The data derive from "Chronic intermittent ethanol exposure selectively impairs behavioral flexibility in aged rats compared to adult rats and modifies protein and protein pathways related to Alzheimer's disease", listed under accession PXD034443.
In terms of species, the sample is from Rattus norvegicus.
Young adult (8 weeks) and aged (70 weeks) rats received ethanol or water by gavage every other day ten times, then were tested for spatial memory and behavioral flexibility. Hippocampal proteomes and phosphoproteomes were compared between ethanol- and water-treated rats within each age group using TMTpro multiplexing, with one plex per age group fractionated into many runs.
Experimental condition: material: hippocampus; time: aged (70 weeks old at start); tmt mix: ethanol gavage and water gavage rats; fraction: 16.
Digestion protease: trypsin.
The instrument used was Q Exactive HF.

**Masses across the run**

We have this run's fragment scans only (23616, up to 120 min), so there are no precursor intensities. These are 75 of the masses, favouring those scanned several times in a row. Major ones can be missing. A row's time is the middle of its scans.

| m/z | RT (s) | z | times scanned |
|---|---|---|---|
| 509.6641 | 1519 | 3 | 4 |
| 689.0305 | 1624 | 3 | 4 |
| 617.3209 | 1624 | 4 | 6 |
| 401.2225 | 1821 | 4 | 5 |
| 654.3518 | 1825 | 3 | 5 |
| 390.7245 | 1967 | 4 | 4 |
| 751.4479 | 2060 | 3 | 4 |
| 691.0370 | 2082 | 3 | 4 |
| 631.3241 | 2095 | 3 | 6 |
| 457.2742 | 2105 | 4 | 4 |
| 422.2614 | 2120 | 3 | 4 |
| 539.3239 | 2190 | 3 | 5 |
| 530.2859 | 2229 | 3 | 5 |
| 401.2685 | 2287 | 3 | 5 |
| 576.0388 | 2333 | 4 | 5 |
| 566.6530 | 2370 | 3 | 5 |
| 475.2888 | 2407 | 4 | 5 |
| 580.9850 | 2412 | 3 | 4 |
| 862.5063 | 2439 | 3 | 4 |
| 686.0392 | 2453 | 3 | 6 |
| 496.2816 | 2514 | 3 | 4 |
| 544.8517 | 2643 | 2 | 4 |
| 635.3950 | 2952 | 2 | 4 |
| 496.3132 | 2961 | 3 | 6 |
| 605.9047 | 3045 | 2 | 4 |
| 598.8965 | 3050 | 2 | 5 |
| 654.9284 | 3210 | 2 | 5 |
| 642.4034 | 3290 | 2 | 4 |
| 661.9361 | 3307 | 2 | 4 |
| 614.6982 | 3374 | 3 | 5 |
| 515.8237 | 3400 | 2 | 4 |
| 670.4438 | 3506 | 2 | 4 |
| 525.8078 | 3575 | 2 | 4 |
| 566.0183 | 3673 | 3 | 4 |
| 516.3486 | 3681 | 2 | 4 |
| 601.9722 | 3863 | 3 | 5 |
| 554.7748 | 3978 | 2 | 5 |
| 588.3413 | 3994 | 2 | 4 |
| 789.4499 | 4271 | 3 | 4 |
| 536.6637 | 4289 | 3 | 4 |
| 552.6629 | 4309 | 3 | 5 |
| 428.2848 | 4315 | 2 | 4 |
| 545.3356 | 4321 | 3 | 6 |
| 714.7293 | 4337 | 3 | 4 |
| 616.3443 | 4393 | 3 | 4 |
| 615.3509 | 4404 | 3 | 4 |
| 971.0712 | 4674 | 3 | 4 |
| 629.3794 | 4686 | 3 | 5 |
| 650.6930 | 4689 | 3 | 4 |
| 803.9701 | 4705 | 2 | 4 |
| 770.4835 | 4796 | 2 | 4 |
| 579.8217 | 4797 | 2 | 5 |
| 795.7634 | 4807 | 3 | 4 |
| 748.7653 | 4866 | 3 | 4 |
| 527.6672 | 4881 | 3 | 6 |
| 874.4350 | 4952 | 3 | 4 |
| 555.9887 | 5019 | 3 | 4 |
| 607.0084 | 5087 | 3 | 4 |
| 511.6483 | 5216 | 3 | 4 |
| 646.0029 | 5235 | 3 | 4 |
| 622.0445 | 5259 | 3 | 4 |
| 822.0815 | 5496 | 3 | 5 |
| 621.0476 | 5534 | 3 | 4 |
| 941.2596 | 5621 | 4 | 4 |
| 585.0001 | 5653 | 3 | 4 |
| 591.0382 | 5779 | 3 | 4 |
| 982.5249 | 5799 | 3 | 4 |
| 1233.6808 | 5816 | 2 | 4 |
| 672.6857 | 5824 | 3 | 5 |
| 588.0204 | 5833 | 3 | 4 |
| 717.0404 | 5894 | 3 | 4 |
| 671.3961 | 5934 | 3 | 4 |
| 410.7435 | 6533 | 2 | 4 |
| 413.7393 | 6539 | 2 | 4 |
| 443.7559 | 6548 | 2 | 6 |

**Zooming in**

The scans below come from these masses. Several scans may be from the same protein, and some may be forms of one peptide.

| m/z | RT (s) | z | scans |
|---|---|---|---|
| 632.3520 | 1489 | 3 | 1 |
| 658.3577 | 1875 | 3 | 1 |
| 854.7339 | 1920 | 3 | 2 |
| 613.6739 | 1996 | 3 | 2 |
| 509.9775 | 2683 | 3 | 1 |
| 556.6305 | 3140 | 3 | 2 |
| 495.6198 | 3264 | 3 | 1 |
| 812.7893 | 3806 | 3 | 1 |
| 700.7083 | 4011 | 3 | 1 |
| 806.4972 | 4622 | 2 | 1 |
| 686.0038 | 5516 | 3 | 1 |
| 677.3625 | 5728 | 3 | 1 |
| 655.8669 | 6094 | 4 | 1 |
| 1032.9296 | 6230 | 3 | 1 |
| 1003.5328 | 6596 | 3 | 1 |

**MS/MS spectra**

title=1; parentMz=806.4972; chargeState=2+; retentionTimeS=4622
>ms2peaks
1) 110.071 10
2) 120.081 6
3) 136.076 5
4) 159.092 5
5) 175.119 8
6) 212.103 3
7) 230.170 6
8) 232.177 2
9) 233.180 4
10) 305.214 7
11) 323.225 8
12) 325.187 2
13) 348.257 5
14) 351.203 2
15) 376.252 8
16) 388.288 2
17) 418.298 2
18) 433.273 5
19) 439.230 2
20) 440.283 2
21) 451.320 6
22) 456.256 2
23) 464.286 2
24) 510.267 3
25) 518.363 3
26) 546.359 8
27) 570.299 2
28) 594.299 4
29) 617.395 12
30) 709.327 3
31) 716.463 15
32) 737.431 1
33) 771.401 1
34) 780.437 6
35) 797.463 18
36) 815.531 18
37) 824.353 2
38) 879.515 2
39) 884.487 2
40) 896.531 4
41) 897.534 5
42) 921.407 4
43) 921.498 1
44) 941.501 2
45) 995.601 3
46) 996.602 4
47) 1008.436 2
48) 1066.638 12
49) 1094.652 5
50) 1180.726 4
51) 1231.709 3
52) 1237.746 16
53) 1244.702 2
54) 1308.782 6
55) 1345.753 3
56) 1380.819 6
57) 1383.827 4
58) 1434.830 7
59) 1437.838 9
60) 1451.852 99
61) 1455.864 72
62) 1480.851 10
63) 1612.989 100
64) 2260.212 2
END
Peak labels: 175.119 -> y_1 +R, 797.463 -> y_7, 896.531 -> y_8 +V, 995.601 -> y_9 +V, 1066.638 -> y_10 +A, 376.252 -> b_1 +(+304.21)-A, 433.273 -> b_2 +G, 546.359 -> b_3 +L, 617.395 -> b_4 +A, 716.463 -> b_5 +V, 815.531 -> b_6 +V, 456.256 -> y_4-NH3, 570.299 -> y_5-NH3, 780.437 -> y_7-NH3, 348.257 -> a_1, 518.363 -> a_3, 325.187 -> internal PLN, 439.230 -> internal PLNN, 510.267 -> internal PLNNA, 305.214 -> cleaved tag
Peptide call: (+304.21)-AGLAVVPLNNALR, near certain
Source protein: Nuclear protein MDM1 (Mdm1, Q5PQN4)

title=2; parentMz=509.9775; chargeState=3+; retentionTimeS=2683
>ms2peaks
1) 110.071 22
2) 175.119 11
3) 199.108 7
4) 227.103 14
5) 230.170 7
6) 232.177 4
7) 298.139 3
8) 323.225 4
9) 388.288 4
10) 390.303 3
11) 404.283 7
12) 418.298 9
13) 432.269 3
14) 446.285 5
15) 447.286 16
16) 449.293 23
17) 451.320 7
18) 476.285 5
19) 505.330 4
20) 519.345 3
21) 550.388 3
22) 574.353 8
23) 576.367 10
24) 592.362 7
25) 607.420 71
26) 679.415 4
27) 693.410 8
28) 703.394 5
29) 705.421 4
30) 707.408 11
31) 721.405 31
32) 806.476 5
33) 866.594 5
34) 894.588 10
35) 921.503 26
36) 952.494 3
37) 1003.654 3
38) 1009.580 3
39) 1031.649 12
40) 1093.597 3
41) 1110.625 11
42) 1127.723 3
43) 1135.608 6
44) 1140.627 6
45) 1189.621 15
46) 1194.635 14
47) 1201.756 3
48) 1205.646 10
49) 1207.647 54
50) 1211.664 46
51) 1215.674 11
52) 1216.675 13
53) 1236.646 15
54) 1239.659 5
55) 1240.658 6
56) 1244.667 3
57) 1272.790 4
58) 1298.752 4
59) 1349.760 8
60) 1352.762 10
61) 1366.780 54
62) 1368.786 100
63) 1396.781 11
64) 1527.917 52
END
Peak labels: 175.119 -> y_1 +R, 607.420 -> y_2 +K(+304.21), 1009.580 -> y_6, 1110.625 -> y_7 +T, 418.298 -> b_1 +(+304.21)-L, 519.345 -> b_2 +T, 576.367 -> b_3 +G, 707.408 -> b_4 +M, 806.476 -> b_5 +V, 921.503 -> b_6 +D, 705.421 -> y_3-NH3, 1093.597 -> y_7-NH3, 390.303 -> a_1, 679.415 -> a_4, 1527.917 -> precursor
Peptide call: (+304.21)-LTGMVDK(+304.21)R, near certain
Source protein: G1 to S phase transition 1 (Gspt1, M0RC00)

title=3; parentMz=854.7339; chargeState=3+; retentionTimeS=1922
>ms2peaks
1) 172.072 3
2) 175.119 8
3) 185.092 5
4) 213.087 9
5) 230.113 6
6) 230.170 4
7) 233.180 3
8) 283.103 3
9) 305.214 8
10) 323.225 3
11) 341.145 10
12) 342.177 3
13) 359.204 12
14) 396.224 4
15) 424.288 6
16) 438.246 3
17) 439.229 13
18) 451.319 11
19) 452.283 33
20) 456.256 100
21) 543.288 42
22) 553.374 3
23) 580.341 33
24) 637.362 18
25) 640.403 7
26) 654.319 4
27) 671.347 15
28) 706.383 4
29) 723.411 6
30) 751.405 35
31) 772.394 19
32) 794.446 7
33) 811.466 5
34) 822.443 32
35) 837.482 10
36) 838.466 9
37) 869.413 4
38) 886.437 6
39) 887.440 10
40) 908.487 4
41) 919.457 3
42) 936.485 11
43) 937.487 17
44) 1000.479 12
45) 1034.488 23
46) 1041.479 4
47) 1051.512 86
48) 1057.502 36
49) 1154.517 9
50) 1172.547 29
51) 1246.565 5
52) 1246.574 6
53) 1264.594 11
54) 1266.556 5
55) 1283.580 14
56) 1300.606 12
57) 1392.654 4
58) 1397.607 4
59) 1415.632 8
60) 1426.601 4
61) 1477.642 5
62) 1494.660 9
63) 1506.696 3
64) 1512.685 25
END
Peak labels: 175.119 -> y_1 +R, 359.204 -> y_3 +PS, 456.256 -> y_4 +P, 543.288 -> y_5 +S, 671.347 -> y_6 +Q, 772.394 -> y_7 +T, 886.437 -> y_8 +N, 1000.479 -> y_9 +N, 1057.502 -> y_10 +G, 452.283 -> b_1 +(+304.21)-F, 580.341 -> b_2 +Q, 637.362 -> b_3 +G, 751.405 -> b_4 +N, 822.443 -> b_5 +A, 936.485 -> b_6 +N, 1051.512 -> b_7 +D, 342.177 -> y_3-NH3, 438.246 -> y_4-H2O, 439.229 -> y_4-NH3, 654.319 -> y_6-NH3, 869.413 -> y_8-NH3, 1154.517 -> y_11-NH3, 1397.607 -> y_13-NH3, 1494.660 -> y_14-NH3, 919.457 -> b_6-NH3, 1034.488 -> b_7-NH3, 1246.565 -> b_9-NH3, 424.288 -> a_1, 723.411 -> a_4, 794.446 -> a_5, 908.487 -> a_6, 172.072 -> internal GN, 185.092 -> internal SP, 213.087 -> internal DP, 230.113 -> internal TQ, 341.145 -> internal PDQ, 305.214 -> cleaved tag
Peptide call: (+304.21)-FQGNANDPDQNGNNTQSPPSR, near certain
Source protein: Cortactin-binding protein 2 (Cttnbp2, Q2IBD4)

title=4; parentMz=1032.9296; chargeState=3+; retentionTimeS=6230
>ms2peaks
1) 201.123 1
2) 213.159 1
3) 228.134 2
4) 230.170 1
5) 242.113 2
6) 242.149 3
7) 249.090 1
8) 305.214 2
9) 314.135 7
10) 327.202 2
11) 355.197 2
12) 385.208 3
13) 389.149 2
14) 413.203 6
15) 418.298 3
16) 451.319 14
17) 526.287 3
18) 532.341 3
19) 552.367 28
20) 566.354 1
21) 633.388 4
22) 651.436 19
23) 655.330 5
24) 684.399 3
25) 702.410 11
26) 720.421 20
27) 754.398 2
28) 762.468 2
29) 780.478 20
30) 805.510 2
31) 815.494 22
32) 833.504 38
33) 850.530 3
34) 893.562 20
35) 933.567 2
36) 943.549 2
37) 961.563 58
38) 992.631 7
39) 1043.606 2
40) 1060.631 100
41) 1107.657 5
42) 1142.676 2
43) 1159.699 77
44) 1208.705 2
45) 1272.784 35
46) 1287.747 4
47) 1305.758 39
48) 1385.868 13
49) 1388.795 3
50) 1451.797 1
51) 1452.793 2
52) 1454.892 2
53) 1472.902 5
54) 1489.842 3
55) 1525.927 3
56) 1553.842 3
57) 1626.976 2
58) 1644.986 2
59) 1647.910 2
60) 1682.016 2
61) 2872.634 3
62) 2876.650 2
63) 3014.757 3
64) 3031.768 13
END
Peak labels: 451.319 -> y_1 +K(+304.21), 552.367 -> y_2 +T, 651.436 -> y_3 +V, 780.478 -> y_4 +E, 893.562 -> y_5 +L, 992.631 -> y_6 +V, 1107.657 -> y_7 +D, 1208.705 -> y_8 +T, 1305.758 -> y_9 +P, 1452.793 -> y_10 +M(+15.99), 1553.842 -> y_11 +T, 418.298 -> b_1 +(+304.21)-L, 532.341 -> b_2 +N, 633.388 -> b_3 +T, 720.421 -> b_4 +S, 833.504 -> b_5 +I, 961.563 -> b_6 +Q, 1060.631 -> b_7 +V, 1159.699 -> b_8 +V, 1272.784 -> b_9 +L, 1385.868 -> b_10 +L, 1472.902 -> b_11 +S, 1644.986 -> b_13 +AT, 762.468 -> y_4-H2O, 1287.747 -> y_9-H2O, 1388.795 -> y_10-CH4SO, 1489.842 -> y_11-CH4SO, 1647.910 -> y_13-CH4SO, 702.410 -> b_4-H2O, 815.494 -> b_5-H2O, 943.549 -> b_6-H2O, 1043.606 -> b_7-NH3, 1142.676 -> b_8-NH3, 1454.892 -> b_11-H2O, 1525.927 -> b_12-H2O, 1626.976 -> b_13-H2O, 805.510 -> a_5, 933.567 -> a_6, 201.123 -> internal SI, 213.159 -> internal VL, 228.134 -> internal QV, 242.149 -> internal IQ, 249.090 -> internal TM(+15.99), 314.135 -> internal PTD, 327.202 -> internal QVV, 413.203 -> internal PTDV, 526.287 -> internal PTDVL, 655.330 -> internal PTDVLE, 305.214 -> cleaved tag
Peptide call: (+304.21)-LNTSIQVVLLSATM(+15.99)PTDVLEVTK(+304.21), near certain
Source protein: Eukaryotic initiation factor 4A-II (Eif4a2, Q5RKI1)

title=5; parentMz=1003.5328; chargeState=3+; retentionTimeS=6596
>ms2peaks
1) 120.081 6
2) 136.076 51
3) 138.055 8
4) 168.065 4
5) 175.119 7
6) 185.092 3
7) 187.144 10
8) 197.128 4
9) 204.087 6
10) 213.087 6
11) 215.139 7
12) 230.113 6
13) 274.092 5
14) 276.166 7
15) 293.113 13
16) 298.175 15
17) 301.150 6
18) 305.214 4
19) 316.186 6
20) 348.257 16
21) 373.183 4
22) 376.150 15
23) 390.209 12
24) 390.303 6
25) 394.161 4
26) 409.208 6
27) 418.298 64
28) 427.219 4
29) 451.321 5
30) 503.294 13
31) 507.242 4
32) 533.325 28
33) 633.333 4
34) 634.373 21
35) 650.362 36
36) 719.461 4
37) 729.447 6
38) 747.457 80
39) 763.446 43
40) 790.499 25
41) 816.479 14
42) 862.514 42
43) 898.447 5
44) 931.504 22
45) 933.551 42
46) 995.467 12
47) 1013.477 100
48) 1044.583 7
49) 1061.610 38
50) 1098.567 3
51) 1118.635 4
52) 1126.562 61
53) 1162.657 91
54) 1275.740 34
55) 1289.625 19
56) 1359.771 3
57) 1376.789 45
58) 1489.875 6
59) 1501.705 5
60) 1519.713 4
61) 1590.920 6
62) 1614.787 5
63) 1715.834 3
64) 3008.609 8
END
Peak labels: 175.119 -> y_1 +R, 276.166 -> y_2 +T, 390.209 -> y_3 +N, 503.294 -> y_4 +L, 650.362 -> y_5 +F, 763.446 -> y_6 +I, 862.514 -> y_7 +V, 933.551 -> y_8 +A, 1061.610 -> y_9 +Q, 1162.657 -> y_10 +T, 1275.740 -> y_11 +I, 1376.789 -> y_12 +T, 1489.875 -> y_13 +L, 1590.920 -> y_14 +T, 418.298 -> b_1 +(+304.21)-L, 533.325 -> b_2 +D, 634.373 -> b_3 +T, 747.457 -> b_4 +L, 898.447 -> b_5 +C(+47.98), 1013.477 -> b_6 +D, 1126.562 -> b_7 +L, 1289.625 -> b_8 +Y, 1519.713 -> b_10 +ET, 373.183 -> y_3-NH3, 633.333 -> y_5-NH3, 1044.583 -> y_9-NH3, 1359.771 -> y_12-NH3, 729.447 -> b_4-H2O, 995.467 -> b_6-H2O, 1501.705 -> b_10-H2O, 1614.787 -> b_11-H2O, 1715.834 -> b_12-H2O, 390.303 -> a_1, 719.461 -> a_4, 1098.567 -> a_7, 187.144 -> internal TL-CO, 197.128 -> internal TL-H2O, 215.139 -> internal TL, 230.113 -> internal TQ, 293.113 -> internal YE, 298.175 -> internal TLT-H2O, 301.150 -> internal TQA, 316.186 -> internal TLT, 376.150 -> internal YET-H2O, 394.161 -> internal YET, 507.242 -> internal LYET, 120.081 -> immonium F, 136.076 -> immonium Y, 305.214 -> cleaved tag
Peptide call: (+304.21)-LDTLC(+47.98)DLYETLTITQAVIFLNTR, toss-up; (+304.21)-LDTLC(+47.98)DLYETLTITQAVIFINTR, long shot
I/L variants: identical fragment masses.
Source protein: Eukaryotic initiation factor 4A-II (Eif4a2, Q5RKI1)

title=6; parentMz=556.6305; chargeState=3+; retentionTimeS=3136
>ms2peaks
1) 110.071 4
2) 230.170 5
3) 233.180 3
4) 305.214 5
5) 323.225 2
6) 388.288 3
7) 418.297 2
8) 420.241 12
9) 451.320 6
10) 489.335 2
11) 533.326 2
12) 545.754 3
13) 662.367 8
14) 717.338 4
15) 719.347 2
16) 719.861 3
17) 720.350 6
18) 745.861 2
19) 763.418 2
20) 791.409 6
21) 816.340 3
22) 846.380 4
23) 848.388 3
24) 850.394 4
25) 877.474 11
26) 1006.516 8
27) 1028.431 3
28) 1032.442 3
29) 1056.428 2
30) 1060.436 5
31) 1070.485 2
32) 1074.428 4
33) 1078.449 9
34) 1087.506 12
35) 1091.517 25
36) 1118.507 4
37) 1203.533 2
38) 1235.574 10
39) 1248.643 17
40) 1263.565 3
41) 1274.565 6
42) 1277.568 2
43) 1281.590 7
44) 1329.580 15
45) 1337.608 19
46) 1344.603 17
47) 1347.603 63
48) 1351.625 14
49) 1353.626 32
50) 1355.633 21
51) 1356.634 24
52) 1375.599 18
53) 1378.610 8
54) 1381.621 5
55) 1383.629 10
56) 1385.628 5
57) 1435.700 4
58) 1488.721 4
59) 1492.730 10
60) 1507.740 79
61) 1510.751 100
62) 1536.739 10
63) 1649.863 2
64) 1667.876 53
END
Peak labels: no assignments
Peptide call: no reliable match

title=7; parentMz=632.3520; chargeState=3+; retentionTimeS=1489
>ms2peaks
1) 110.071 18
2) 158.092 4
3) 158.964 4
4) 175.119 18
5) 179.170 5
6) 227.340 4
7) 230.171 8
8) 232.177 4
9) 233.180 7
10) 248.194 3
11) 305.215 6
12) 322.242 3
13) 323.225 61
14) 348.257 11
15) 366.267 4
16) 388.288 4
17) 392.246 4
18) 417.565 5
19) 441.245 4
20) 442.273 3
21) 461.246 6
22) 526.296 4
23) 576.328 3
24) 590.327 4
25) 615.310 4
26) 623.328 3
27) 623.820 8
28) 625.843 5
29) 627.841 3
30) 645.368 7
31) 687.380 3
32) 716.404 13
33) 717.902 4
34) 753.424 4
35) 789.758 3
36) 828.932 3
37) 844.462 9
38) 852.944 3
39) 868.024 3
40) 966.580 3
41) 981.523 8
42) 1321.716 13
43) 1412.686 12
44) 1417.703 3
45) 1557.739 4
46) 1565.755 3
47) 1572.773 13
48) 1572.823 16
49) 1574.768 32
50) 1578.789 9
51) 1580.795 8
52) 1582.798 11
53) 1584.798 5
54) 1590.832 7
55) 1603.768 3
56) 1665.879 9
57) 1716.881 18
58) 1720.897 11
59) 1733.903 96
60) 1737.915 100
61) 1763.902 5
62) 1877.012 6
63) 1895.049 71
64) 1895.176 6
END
Peak labels: no assignments
Peptide call: unknown

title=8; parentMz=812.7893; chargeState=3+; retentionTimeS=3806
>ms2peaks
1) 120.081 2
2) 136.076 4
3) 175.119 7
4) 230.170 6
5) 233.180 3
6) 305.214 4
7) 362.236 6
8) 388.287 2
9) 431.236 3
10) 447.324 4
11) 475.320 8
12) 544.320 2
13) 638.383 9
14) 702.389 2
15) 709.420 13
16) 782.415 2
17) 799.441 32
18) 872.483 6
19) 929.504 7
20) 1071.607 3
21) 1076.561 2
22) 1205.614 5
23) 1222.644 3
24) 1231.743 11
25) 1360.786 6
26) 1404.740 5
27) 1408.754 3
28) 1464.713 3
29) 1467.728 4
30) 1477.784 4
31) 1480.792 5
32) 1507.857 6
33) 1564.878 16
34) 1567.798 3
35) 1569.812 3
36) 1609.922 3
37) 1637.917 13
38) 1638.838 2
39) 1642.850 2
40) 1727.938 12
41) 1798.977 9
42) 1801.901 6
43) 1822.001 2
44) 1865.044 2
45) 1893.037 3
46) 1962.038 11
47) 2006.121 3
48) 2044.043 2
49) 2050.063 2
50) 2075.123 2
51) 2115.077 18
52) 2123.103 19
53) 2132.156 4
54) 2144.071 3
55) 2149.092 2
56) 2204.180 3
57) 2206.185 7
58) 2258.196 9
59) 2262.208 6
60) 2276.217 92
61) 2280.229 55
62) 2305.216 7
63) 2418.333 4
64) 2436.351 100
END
Peak labels: 175.119 -> y_1 +R, 431.236 -> y_3 +QQ, 544.320 -> y_4 +I, 702.389 -> y_6 +SA, 799.441 -> y_7 +P, 1231.743 -> y_8 +K(+304.21), 1360.786 -> y_9 +E, 1507.857 -> y_10 +F, 1564.878 -> y_11 +G, 1727.938 -> y_12 +Y, 1798.977 -> y_13 +A, 1962.038 -> y_14 +Y, 2075.123 -> y_15 +I, 362.236 -> b_1 +(+304.21)-G, 475.320 -> b_2 +I, 638.383 -> b_3 +Y, 709.420 -> b_4 +A, 872.483 -> b_5 +Y, 929.504 -> b_6 +G, 1205.614 -> b_8 +FE, 1637.917 -> b_9 +K(+304.21), 1822.001 -> b_11 +PS, 1893.037 -> b_12 +A, 2006.121 -> b_13 +I, 782.415 -> y_7-NH3, 447.324 -> a_2, 1609.922 -> a_9, 1865.044 -> a_12, 2436.351 -> precursor, 120.081 -> immonium F, 136.076 -> immonium Y, 305.214 -> cleaved tag
Peptide call: (+304.21)-GIYAYGFEK(+304.21)PSAIQQR, near certain
Source protein: Eukaryotic initiation factor 4A-II (Eif4a2, Q5RKI1) (or a close relative)

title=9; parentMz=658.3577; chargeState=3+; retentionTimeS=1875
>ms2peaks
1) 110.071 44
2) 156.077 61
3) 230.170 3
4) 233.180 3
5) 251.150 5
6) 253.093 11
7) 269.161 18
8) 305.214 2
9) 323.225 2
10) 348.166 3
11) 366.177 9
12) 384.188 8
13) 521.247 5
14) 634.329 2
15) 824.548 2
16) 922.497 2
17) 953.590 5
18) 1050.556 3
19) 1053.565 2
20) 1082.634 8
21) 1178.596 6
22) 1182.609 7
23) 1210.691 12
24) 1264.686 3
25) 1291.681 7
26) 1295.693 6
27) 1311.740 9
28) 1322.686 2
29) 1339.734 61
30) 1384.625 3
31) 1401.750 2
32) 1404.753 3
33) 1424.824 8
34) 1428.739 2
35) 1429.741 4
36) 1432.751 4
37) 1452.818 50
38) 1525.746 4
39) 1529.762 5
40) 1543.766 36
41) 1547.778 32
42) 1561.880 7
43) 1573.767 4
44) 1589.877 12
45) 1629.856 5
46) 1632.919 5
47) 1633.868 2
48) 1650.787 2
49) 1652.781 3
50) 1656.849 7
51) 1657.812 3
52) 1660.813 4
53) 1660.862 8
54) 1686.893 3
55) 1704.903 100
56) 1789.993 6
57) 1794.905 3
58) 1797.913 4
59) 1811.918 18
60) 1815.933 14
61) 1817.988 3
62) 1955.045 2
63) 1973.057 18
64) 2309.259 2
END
Peak labels: 156.077 -> y_1 +H, 269.161 -> y_2 +I, 384.188 -> y_3 +D, 521.247 -> y_4 +H, 634.329 -> y_5 +L, 824.548 -> b_2 +(+304.21)-SK(+304.21), 953.590 -> b_3 +E, 1082.634 -> b_4 +E, 1210.691 -> b_5 +Q, 1339.734 -> b_6 +E, 1452.818 -> b_7 +L, 1589.877 -> b_8 +H, 1704.903 -> b_9 +D, 1817.988 -> b_10 +I, 251.150 -> y_2-H2O, 366.177 -> y_3-H2O, 1686.893 -> b_9-H2O, 1311.740 -> a_6, 1424.824 -> a_7, 1561.880 -> a_8, 1789.993 -> a_10, 1973.057 -> precursor, 253.093 -> internal HD, 110.071 -> immonium H, 305.214 -> cleaved tag
Peptide call: (+304.21)-SK(+304.21)EEQELHDIH, near certain
Source protein: Neuronal membrane glycoprotein M6-a (Gpm6a, Q812E9)

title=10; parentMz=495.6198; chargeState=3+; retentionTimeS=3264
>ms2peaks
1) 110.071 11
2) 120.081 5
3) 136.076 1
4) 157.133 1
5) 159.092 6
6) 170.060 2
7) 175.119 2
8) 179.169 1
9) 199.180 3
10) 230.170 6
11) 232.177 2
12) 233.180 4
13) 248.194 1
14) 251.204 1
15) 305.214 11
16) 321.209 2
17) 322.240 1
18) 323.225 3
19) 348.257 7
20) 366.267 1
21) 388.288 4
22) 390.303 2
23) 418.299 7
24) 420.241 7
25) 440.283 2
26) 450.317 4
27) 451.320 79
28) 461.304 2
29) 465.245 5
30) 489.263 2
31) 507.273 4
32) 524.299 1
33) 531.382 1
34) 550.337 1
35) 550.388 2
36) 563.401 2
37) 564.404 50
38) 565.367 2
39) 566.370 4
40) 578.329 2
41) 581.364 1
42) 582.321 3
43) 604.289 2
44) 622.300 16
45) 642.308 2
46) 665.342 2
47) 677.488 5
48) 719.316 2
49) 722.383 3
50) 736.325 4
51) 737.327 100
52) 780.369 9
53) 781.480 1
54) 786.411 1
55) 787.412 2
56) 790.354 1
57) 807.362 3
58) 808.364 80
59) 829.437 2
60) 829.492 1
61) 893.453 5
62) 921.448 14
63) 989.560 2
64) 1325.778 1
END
Peak labels: 451.320 -> y_1 +K(+304.21), 564.404 -> y_2 +L, 677.488 -> y_3 +L, 420.241 -> b_1 +(+304.21)-D, 507.273 -> b_2 +S, 622.300 -> b_3 +D, 737.327 -> b_4 +D, 808.364 -> b_5 +A, 921.448 -> b_6 +L, 524.299 -> y_7-H2O++, 489.263 -> b_2-H2O, 604.289 -> b_3-H2O, 719.316 -> b_4-H2O, 790.354 -> b_5-H2O, 780.369 -> a_5, 893.453 -> a_6, 305.214 -> cleaved tag
Peptide call: (+304.21)-DSDDALLK(+304.21), near certain
Source protein: 26S proteasome non-ATPase regulatory subunit 4 (Psmd4, A6K2U1)

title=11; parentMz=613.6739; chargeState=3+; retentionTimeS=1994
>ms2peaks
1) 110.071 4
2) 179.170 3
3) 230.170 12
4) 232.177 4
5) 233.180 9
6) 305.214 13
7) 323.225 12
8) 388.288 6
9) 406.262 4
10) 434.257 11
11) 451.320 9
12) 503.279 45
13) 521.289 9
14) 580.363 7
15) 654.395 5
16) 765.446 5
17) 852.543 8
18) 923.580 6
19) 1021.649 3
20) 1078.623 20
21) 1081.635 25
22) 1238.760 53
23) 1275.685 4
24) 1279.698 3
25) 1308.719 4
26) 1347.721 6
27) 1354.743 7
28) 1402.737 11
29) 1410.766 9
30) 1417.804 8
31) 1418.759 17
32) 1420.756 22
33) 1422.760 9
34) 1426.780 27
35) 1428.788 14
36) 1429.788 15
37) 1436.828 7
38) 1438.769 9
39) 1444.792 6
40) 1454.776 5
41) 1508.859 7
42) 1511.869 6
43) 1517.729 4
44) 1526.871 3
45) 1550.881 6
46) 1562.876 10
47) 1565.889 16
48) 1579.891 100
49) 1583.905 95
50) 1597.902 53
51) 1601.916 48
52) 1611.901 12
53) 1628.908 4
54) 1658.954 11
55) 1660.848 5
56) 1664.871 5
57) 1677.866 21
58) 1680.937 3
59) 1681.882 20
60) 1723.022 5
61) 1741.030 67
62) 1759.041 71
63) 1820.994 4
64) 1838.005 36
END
Peak labels: 451.320 -> y_1 +K(+304.21), 580.363 -> y_2 +E, 1238.760 -> y_5 +PK(+304.21)E, 434.257 -> b_1 +(+304.21)-E, 654.395 -> y_6-H3PO4++, 503.279 -> b_2-H3PO4, 406.262 -> a_1, 305.214 -> cleaved tag
Peptide call: (+304.21)-ES(+79.97)PK(+304.21)EEK(+304.21), toss-up
Source protein: Neurofilament medium polypeptide (Nefm, P12839), if the peptide is right

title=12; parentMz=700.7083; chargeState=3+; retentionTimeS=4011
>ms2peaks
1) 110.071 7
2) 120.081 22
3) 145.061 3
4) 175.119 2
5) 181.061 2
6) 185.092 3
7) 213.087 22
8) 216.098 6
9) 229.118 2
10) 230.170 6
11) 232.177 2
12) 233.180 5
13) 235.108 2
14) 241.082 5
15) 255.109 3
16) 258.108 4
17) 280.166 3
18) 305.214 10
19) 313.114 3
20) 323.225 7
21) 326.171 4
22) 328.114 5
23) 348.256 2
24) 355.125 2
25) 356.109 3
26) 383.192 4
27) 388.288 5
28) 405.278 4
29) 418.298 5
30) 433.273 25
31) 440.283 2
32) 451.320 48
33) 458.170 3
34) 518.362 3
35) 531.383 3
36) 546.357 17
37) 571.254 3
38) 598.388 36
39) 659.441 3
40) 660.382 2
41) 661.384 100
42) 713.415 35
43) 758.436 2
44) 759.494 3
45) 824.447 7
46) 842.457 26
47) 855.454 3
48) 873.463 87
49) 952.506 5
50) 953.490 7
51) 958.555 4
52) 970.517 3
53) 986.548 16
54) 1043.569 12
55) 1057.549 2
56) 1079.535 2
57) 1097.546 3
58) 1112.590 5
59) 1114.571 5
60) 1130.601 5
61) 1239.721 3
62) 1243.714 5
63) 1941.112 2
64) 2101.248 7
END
Peak labels: 451.320 -> y_1 +K(+304.21), 598.388 -> y_2 +F, 713.415 -> y_3 +D, 842.457 -> y_4 +E, 970.517 -> y_5 +Q, 1057.549 -> y_6 +S, 1114.571 -> y_7 +G, 433.273 -> b_1 +(+304.21)-Q, 546.357 -> b_2 +I, 661.384 -> b_3 +D, 758.436 -> b_4 +P, 873.463 -> b_5 +D, 986.548 -> b_6 +L, 1043.569 -> b_7 +G, 1130.601 -> b_8 +S, 824.447 -> y_4-H2O, 952.506 -> y_5-H2O, 953.490 -> y_5-NH3, 1097.546 -> y_7-NH3, 855.454 -> b_5-H2O, 1112.590 -> b_8-H2O, 405.278 -> a_1, 518.362 -> a_2, 958.555 -> a_6, 145.061 -> internal GS, 185.092 -> internal DP-CO, 213.087 -> internal DP, 216.098 -> internal SQ, 229.118 -> internal ID, 258.108 -> internal QE, 326.171 -> internal IDP, 328.114 -> internal DPD, 383.192 -> internal PDLG, 120.081 -> immonium F, 305.214 -> cleaved tag
Peptide call: (+304.21)-QIDPDLGSQEDFK(+304.21), near certain
Source protein: Amino acid transporter heavy chain SLC3A2 (Slc3a2, Q794F9)

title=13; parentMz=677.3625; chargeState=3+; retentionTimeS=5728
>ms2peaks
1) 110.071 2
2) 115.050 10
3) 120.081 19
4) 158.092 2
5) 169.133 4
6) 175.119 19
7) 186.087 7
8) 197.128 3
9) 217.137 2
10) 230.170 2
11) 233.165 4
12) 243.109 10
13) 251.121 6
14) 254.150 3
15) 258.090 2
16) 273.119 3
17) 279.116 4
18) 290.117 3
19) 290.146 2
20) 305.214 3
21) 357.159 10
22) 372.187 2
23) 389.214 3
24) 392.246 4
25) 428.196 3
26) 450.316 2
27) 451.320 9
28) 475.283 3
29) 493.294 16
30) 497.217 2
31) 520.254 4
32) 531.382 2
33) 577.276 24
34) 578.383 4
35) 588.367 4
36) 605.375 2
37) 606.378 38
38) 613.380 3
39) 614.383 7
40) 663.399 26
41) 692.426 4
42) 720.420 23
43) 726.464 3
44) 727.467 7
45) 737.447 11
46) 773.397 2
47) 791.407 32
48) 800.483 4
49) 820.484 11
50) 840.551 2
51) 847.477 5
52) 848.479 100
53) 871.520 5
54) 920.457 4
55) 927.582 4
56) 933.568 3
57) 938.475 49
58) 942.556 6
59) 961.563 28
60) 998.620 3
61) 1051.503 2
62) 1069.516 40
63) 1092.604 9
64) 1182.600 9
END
Peak labels: 175.119 -> y_1 +R, 290.146 -> y_2 +D, 389.214 -> y_3 +V, 520.254 -> y_4 +M, 577.276 -> y_5 +G, 791.407 -> y_7 +LT, 938.475 -> y_8 +F, 1069.516 -> y_9 +M, 1182.600 -> y_10 +I, 392.246 -> b_1 +(+304.21)-S, 493.294 -> b_2 +T, 606.378 -> b_3 +I, 663.399 -> b_4 +G, 720.420 -> b_5 +G, 848.479 -> b_6 +Q, 961.563 -> b_7 +I, 1092.604 -> b_8 +M, 158.092 -> y_1-NH3, 273.119 -> y_2-NH3, 372.187 -> y_3-NH3, 773.397 -> y_7-H2O, 920.457 -> y_8-H2O, 1051.503 -> y_9-H2O, 475.283 -> b_2-H2O, 588.367 -> b_3-H2O, 578.383 -> a_3, 692.426 -> a_5, 820.484 -> a_6, 933.568 -> a_7, 115.050 -> internal GG, 186.087 -> internal GQ, 243.109 -> internal GGQ, 251.121 -> internal MF-CO, 279.116 -> internal MF, 290.117 -> internal TGM, 120.081 -> immonium F, 305.214 -> cleaved tag
Peptide call: (+304.21)-STIGGQIMFLTGMVDR, near certain
Source protein: a variant or close relative of G1 to S phase transition 1 (Gspt1, M0RC00)

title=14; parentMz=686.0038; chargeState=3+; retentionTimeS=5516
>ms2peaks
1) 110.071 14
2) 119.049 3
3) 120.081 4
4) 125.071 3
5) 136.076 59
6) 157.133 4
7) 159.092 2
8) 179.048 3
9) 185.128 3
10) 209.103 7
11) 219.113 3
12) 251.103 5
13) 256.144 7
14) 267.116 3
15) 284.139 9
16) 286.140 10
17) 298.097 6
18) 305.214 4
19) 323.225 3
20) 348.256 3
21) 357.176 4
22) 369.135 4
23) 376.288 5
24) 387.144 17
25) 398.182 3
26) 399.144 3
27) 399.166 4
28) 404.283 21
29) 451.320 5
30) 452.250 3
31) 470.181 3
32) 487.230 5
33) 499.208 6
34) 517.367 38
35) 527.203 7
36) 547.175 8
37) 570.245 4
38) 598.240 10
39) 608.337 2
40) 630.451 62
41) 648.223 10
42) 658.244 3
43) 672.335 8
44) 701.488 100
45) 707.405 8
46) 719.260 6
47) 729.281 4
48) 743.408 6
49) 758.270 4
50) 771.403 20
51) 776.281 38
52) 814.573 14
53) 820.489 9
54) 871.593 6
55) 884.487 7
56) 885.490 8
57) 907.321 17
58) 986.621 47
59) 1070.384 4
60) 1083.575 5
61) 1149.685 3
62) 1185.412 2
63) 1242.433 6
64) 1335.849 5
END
Peak labels: 179.048 -> y_1 +C(+57.02), 387.144 -> y_3 +HA, 547.175 -> y_4 +C(+57.02), 648.223 -> y_5 +T, 719.260 -> y_6 +A, 776.281 -> y_7 +G, 907.321 -> y_8 +M, 1070.384 -> y_9 +Y, 1185.412 -> y_10 +D, 1242.433 -> y_11 +G, 404.283 -> b_1 +(+304.21)-V, 517.367 -> b_2 +I, 630.451 -> b_3 +L, 701.488 -> b_4 +A, 814.573 -> b_5 +L, 871.593 -> b_6 +G, 986.621 -> b_7 +D, 1149.685 -> b_8 +Y, 369.135 -> y_3-H2O, 758.270 -> y_7-H2O, 376.288 -> a_1, 157.133 -> internal LA-CO, 185.128 -> internal LA, 209.103 -> internal HA, 286.140 -> internal LGD, 298.097 -> internal C(+57.02)H, 357.176 -> internal ALGD, 399.144 -> internal TC(+57.02)H, 470.181 -> internal ATC(+57.02)H, 110.071 -> immonium H, 136.076 -> immonium Y, 305.214 -> cleaved tag
Peptide call: (+304.21)-VILALGDYMGATC(+57.02)HAC(+57.02), near certain
Source protein: Eukaryotic initiation factor 4A-II (Eif4a2, Q5RKI1)

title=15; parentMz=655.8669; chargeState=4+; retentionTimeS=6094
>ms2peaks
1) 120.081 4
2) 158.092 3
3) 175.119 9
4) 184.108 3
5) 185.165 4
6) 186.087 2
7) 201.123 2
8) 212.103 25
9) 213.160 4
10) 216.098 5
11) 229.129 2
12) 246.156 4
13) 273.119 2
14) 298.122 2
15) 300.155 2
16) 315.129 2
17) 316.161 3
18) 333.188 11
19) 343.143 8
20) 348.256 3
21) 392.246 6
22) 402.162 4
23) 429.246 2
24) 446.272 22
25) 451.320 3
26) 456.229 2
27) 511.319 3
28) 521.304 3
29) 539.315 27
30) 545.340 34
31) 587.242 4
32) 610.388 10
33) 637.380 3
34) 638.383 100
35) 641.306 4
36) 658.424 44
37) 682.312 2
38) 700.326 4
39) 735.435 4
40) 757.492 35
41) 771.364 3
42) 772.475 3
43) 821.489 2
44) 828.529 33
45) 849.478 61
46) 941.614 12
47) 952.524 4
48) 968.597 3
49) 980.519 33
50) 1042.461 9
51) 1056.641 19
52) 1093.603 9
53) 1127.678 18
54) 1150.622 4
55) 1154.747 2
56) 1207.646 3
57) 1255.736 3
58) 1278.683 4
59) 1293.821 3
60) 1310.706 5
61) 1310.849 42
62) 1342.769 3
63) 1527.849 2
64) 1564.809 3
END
Peak labels: 175.119 -> y_1 +R, 246.156 -> y_2 +A, 333.188 -> y_3 +S, 446.272 -> y_4 +I, 545.340 -> y_5 +V, 658.424 -> y_6 +L, 757.492 -> y_7 +V, 828.529 -> y_8 +A, 941.614 -> y_9 +L, 1056.641 -> y_10 +D, 1127.678 -> y_11 +A, 1255.736 -> y_12 +Q, 1342.769 -> y_13 +S, 1527.849 -> y_16 +GGA, 392.246 -> b_1 +(+304.21)-S, 539.315 -> b_2 +F, 638.383 -> b_3 +V, 735.435 -> b_4 +P, 849.478 -> b_5 +N, 980.519 -> b_6 +M, 1093.603 -> b_7 +I, 1150.622 -> b_8 +G, 1207.646 -> b_9 +G, 1278.683 -> b_10 +A, 1564.809 -> b_13 +SQA, 158.092 -> y_1-NH3, 229.129 -> y_2-NH3, 316.161 -> y_3-NH3, 429.246 -> y_4-NH3, 521.304 -> b_2-H2O, 511.319 -> a_2, 610.388 -> a_3, 821.489 -> a_5, 952.524 -> a_6, 184.108 -> internal PN-CO, 185.165 -> internal VL-CO, 186.087 -> internal GGA, 201.123 -> internal IS, 212.103 -> internal PN, 213.160 -> internal VL, 216.098 -> internal SQ, 273.119 -> internal GGAS, 300.155 -> internal ADL, 315.129 -> internal QAD, 343.143 -> internal PNM, 402.162 -> internal SQAD, 456.229 -> internal PNMI, 120.081 -> immonium F
Peptide call: (+304.21)-SFVPNMIGGASQADLAVLVISAR, near certain
Source protein: G1 to S phase transition 1 (Gspt1, M0RC00)

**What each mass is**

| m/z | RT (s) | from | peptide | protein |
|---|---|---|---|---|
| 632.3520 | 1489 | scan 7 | unknown | - |
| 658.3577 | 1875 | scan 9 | (+304.21)-SK(+304.21)EEQELHDIH | Gpm6a |
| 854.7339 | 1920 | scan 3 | (+304.21)-FQGNANDPDQNGNNTQSPPSR | Cttnbp2 |
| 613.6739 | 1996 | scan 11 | (+304.21)-ES(+79.97)PK(+304.21)EEK(+304.21) (only a guess) | Nefm, if the peptide is right |
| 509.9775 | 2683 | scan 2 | (+304.21)-LTGMVDK(+304.21)R | Gspt1 |
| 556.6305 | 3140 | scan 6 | unknown | - |
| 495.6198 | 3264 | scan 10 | (+304.21)-DSDDALLK(+304.21) | Psmd4 |
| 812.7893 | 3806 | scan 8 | (+304.21)-GIYAYGFEK(+304.21)PSAIQQR | Eif4a2 (or a close relative) |
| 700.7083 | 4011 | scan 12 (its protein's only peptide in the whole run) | (+304.21)-QIDPDLGSQEDFK(+304.21) | Slc3a2 (rests on one peptide) |
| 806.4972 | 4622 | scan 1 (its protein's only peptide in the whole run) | (+304.21)-AGLAVVPLNNALR | Mdm1 (rests on one peptide) |
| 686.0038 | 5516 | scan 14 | (+304.21)-VILALGDYMGATC(+57.02)HAC(+57.02) | Eif4a2 |
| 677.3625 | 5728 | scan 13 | (+304.21)-STIGGQIMFLTGMVDR | a variant or close relative of Gspt1 |
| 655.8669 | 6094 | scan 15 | (+304.21)-SFVPNMIGGASQADLAVLVISAR | Gspt1 |
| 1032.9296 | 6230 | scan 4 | (+304.21)-LNTSIQVVLLSATM(+15.99)PTDVLEVTK(+304.21) | Eif4a2 |
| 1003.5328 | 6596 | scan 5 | (+304.21)-LDTLC(+47.98)DLYETLTITQAVIFLNTR (I or L uncertain) | Eif4a2 |

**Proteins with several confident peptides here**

- Scans 2, 13 and 15: 3 peptides of G1 to S phase transition 1 (Gspt1, M0RC00) or of its close relatives.
- Scans 4, 5, 8 and 14: 4 peptides of Eukaryotic initiation factor 4A-II (Eif4a2, Q5RKI1). These scans cover residues 47-62, 120-135, 204-226 and 261-283 of its 407 residues. 1 of the peptides could also come from a close relative.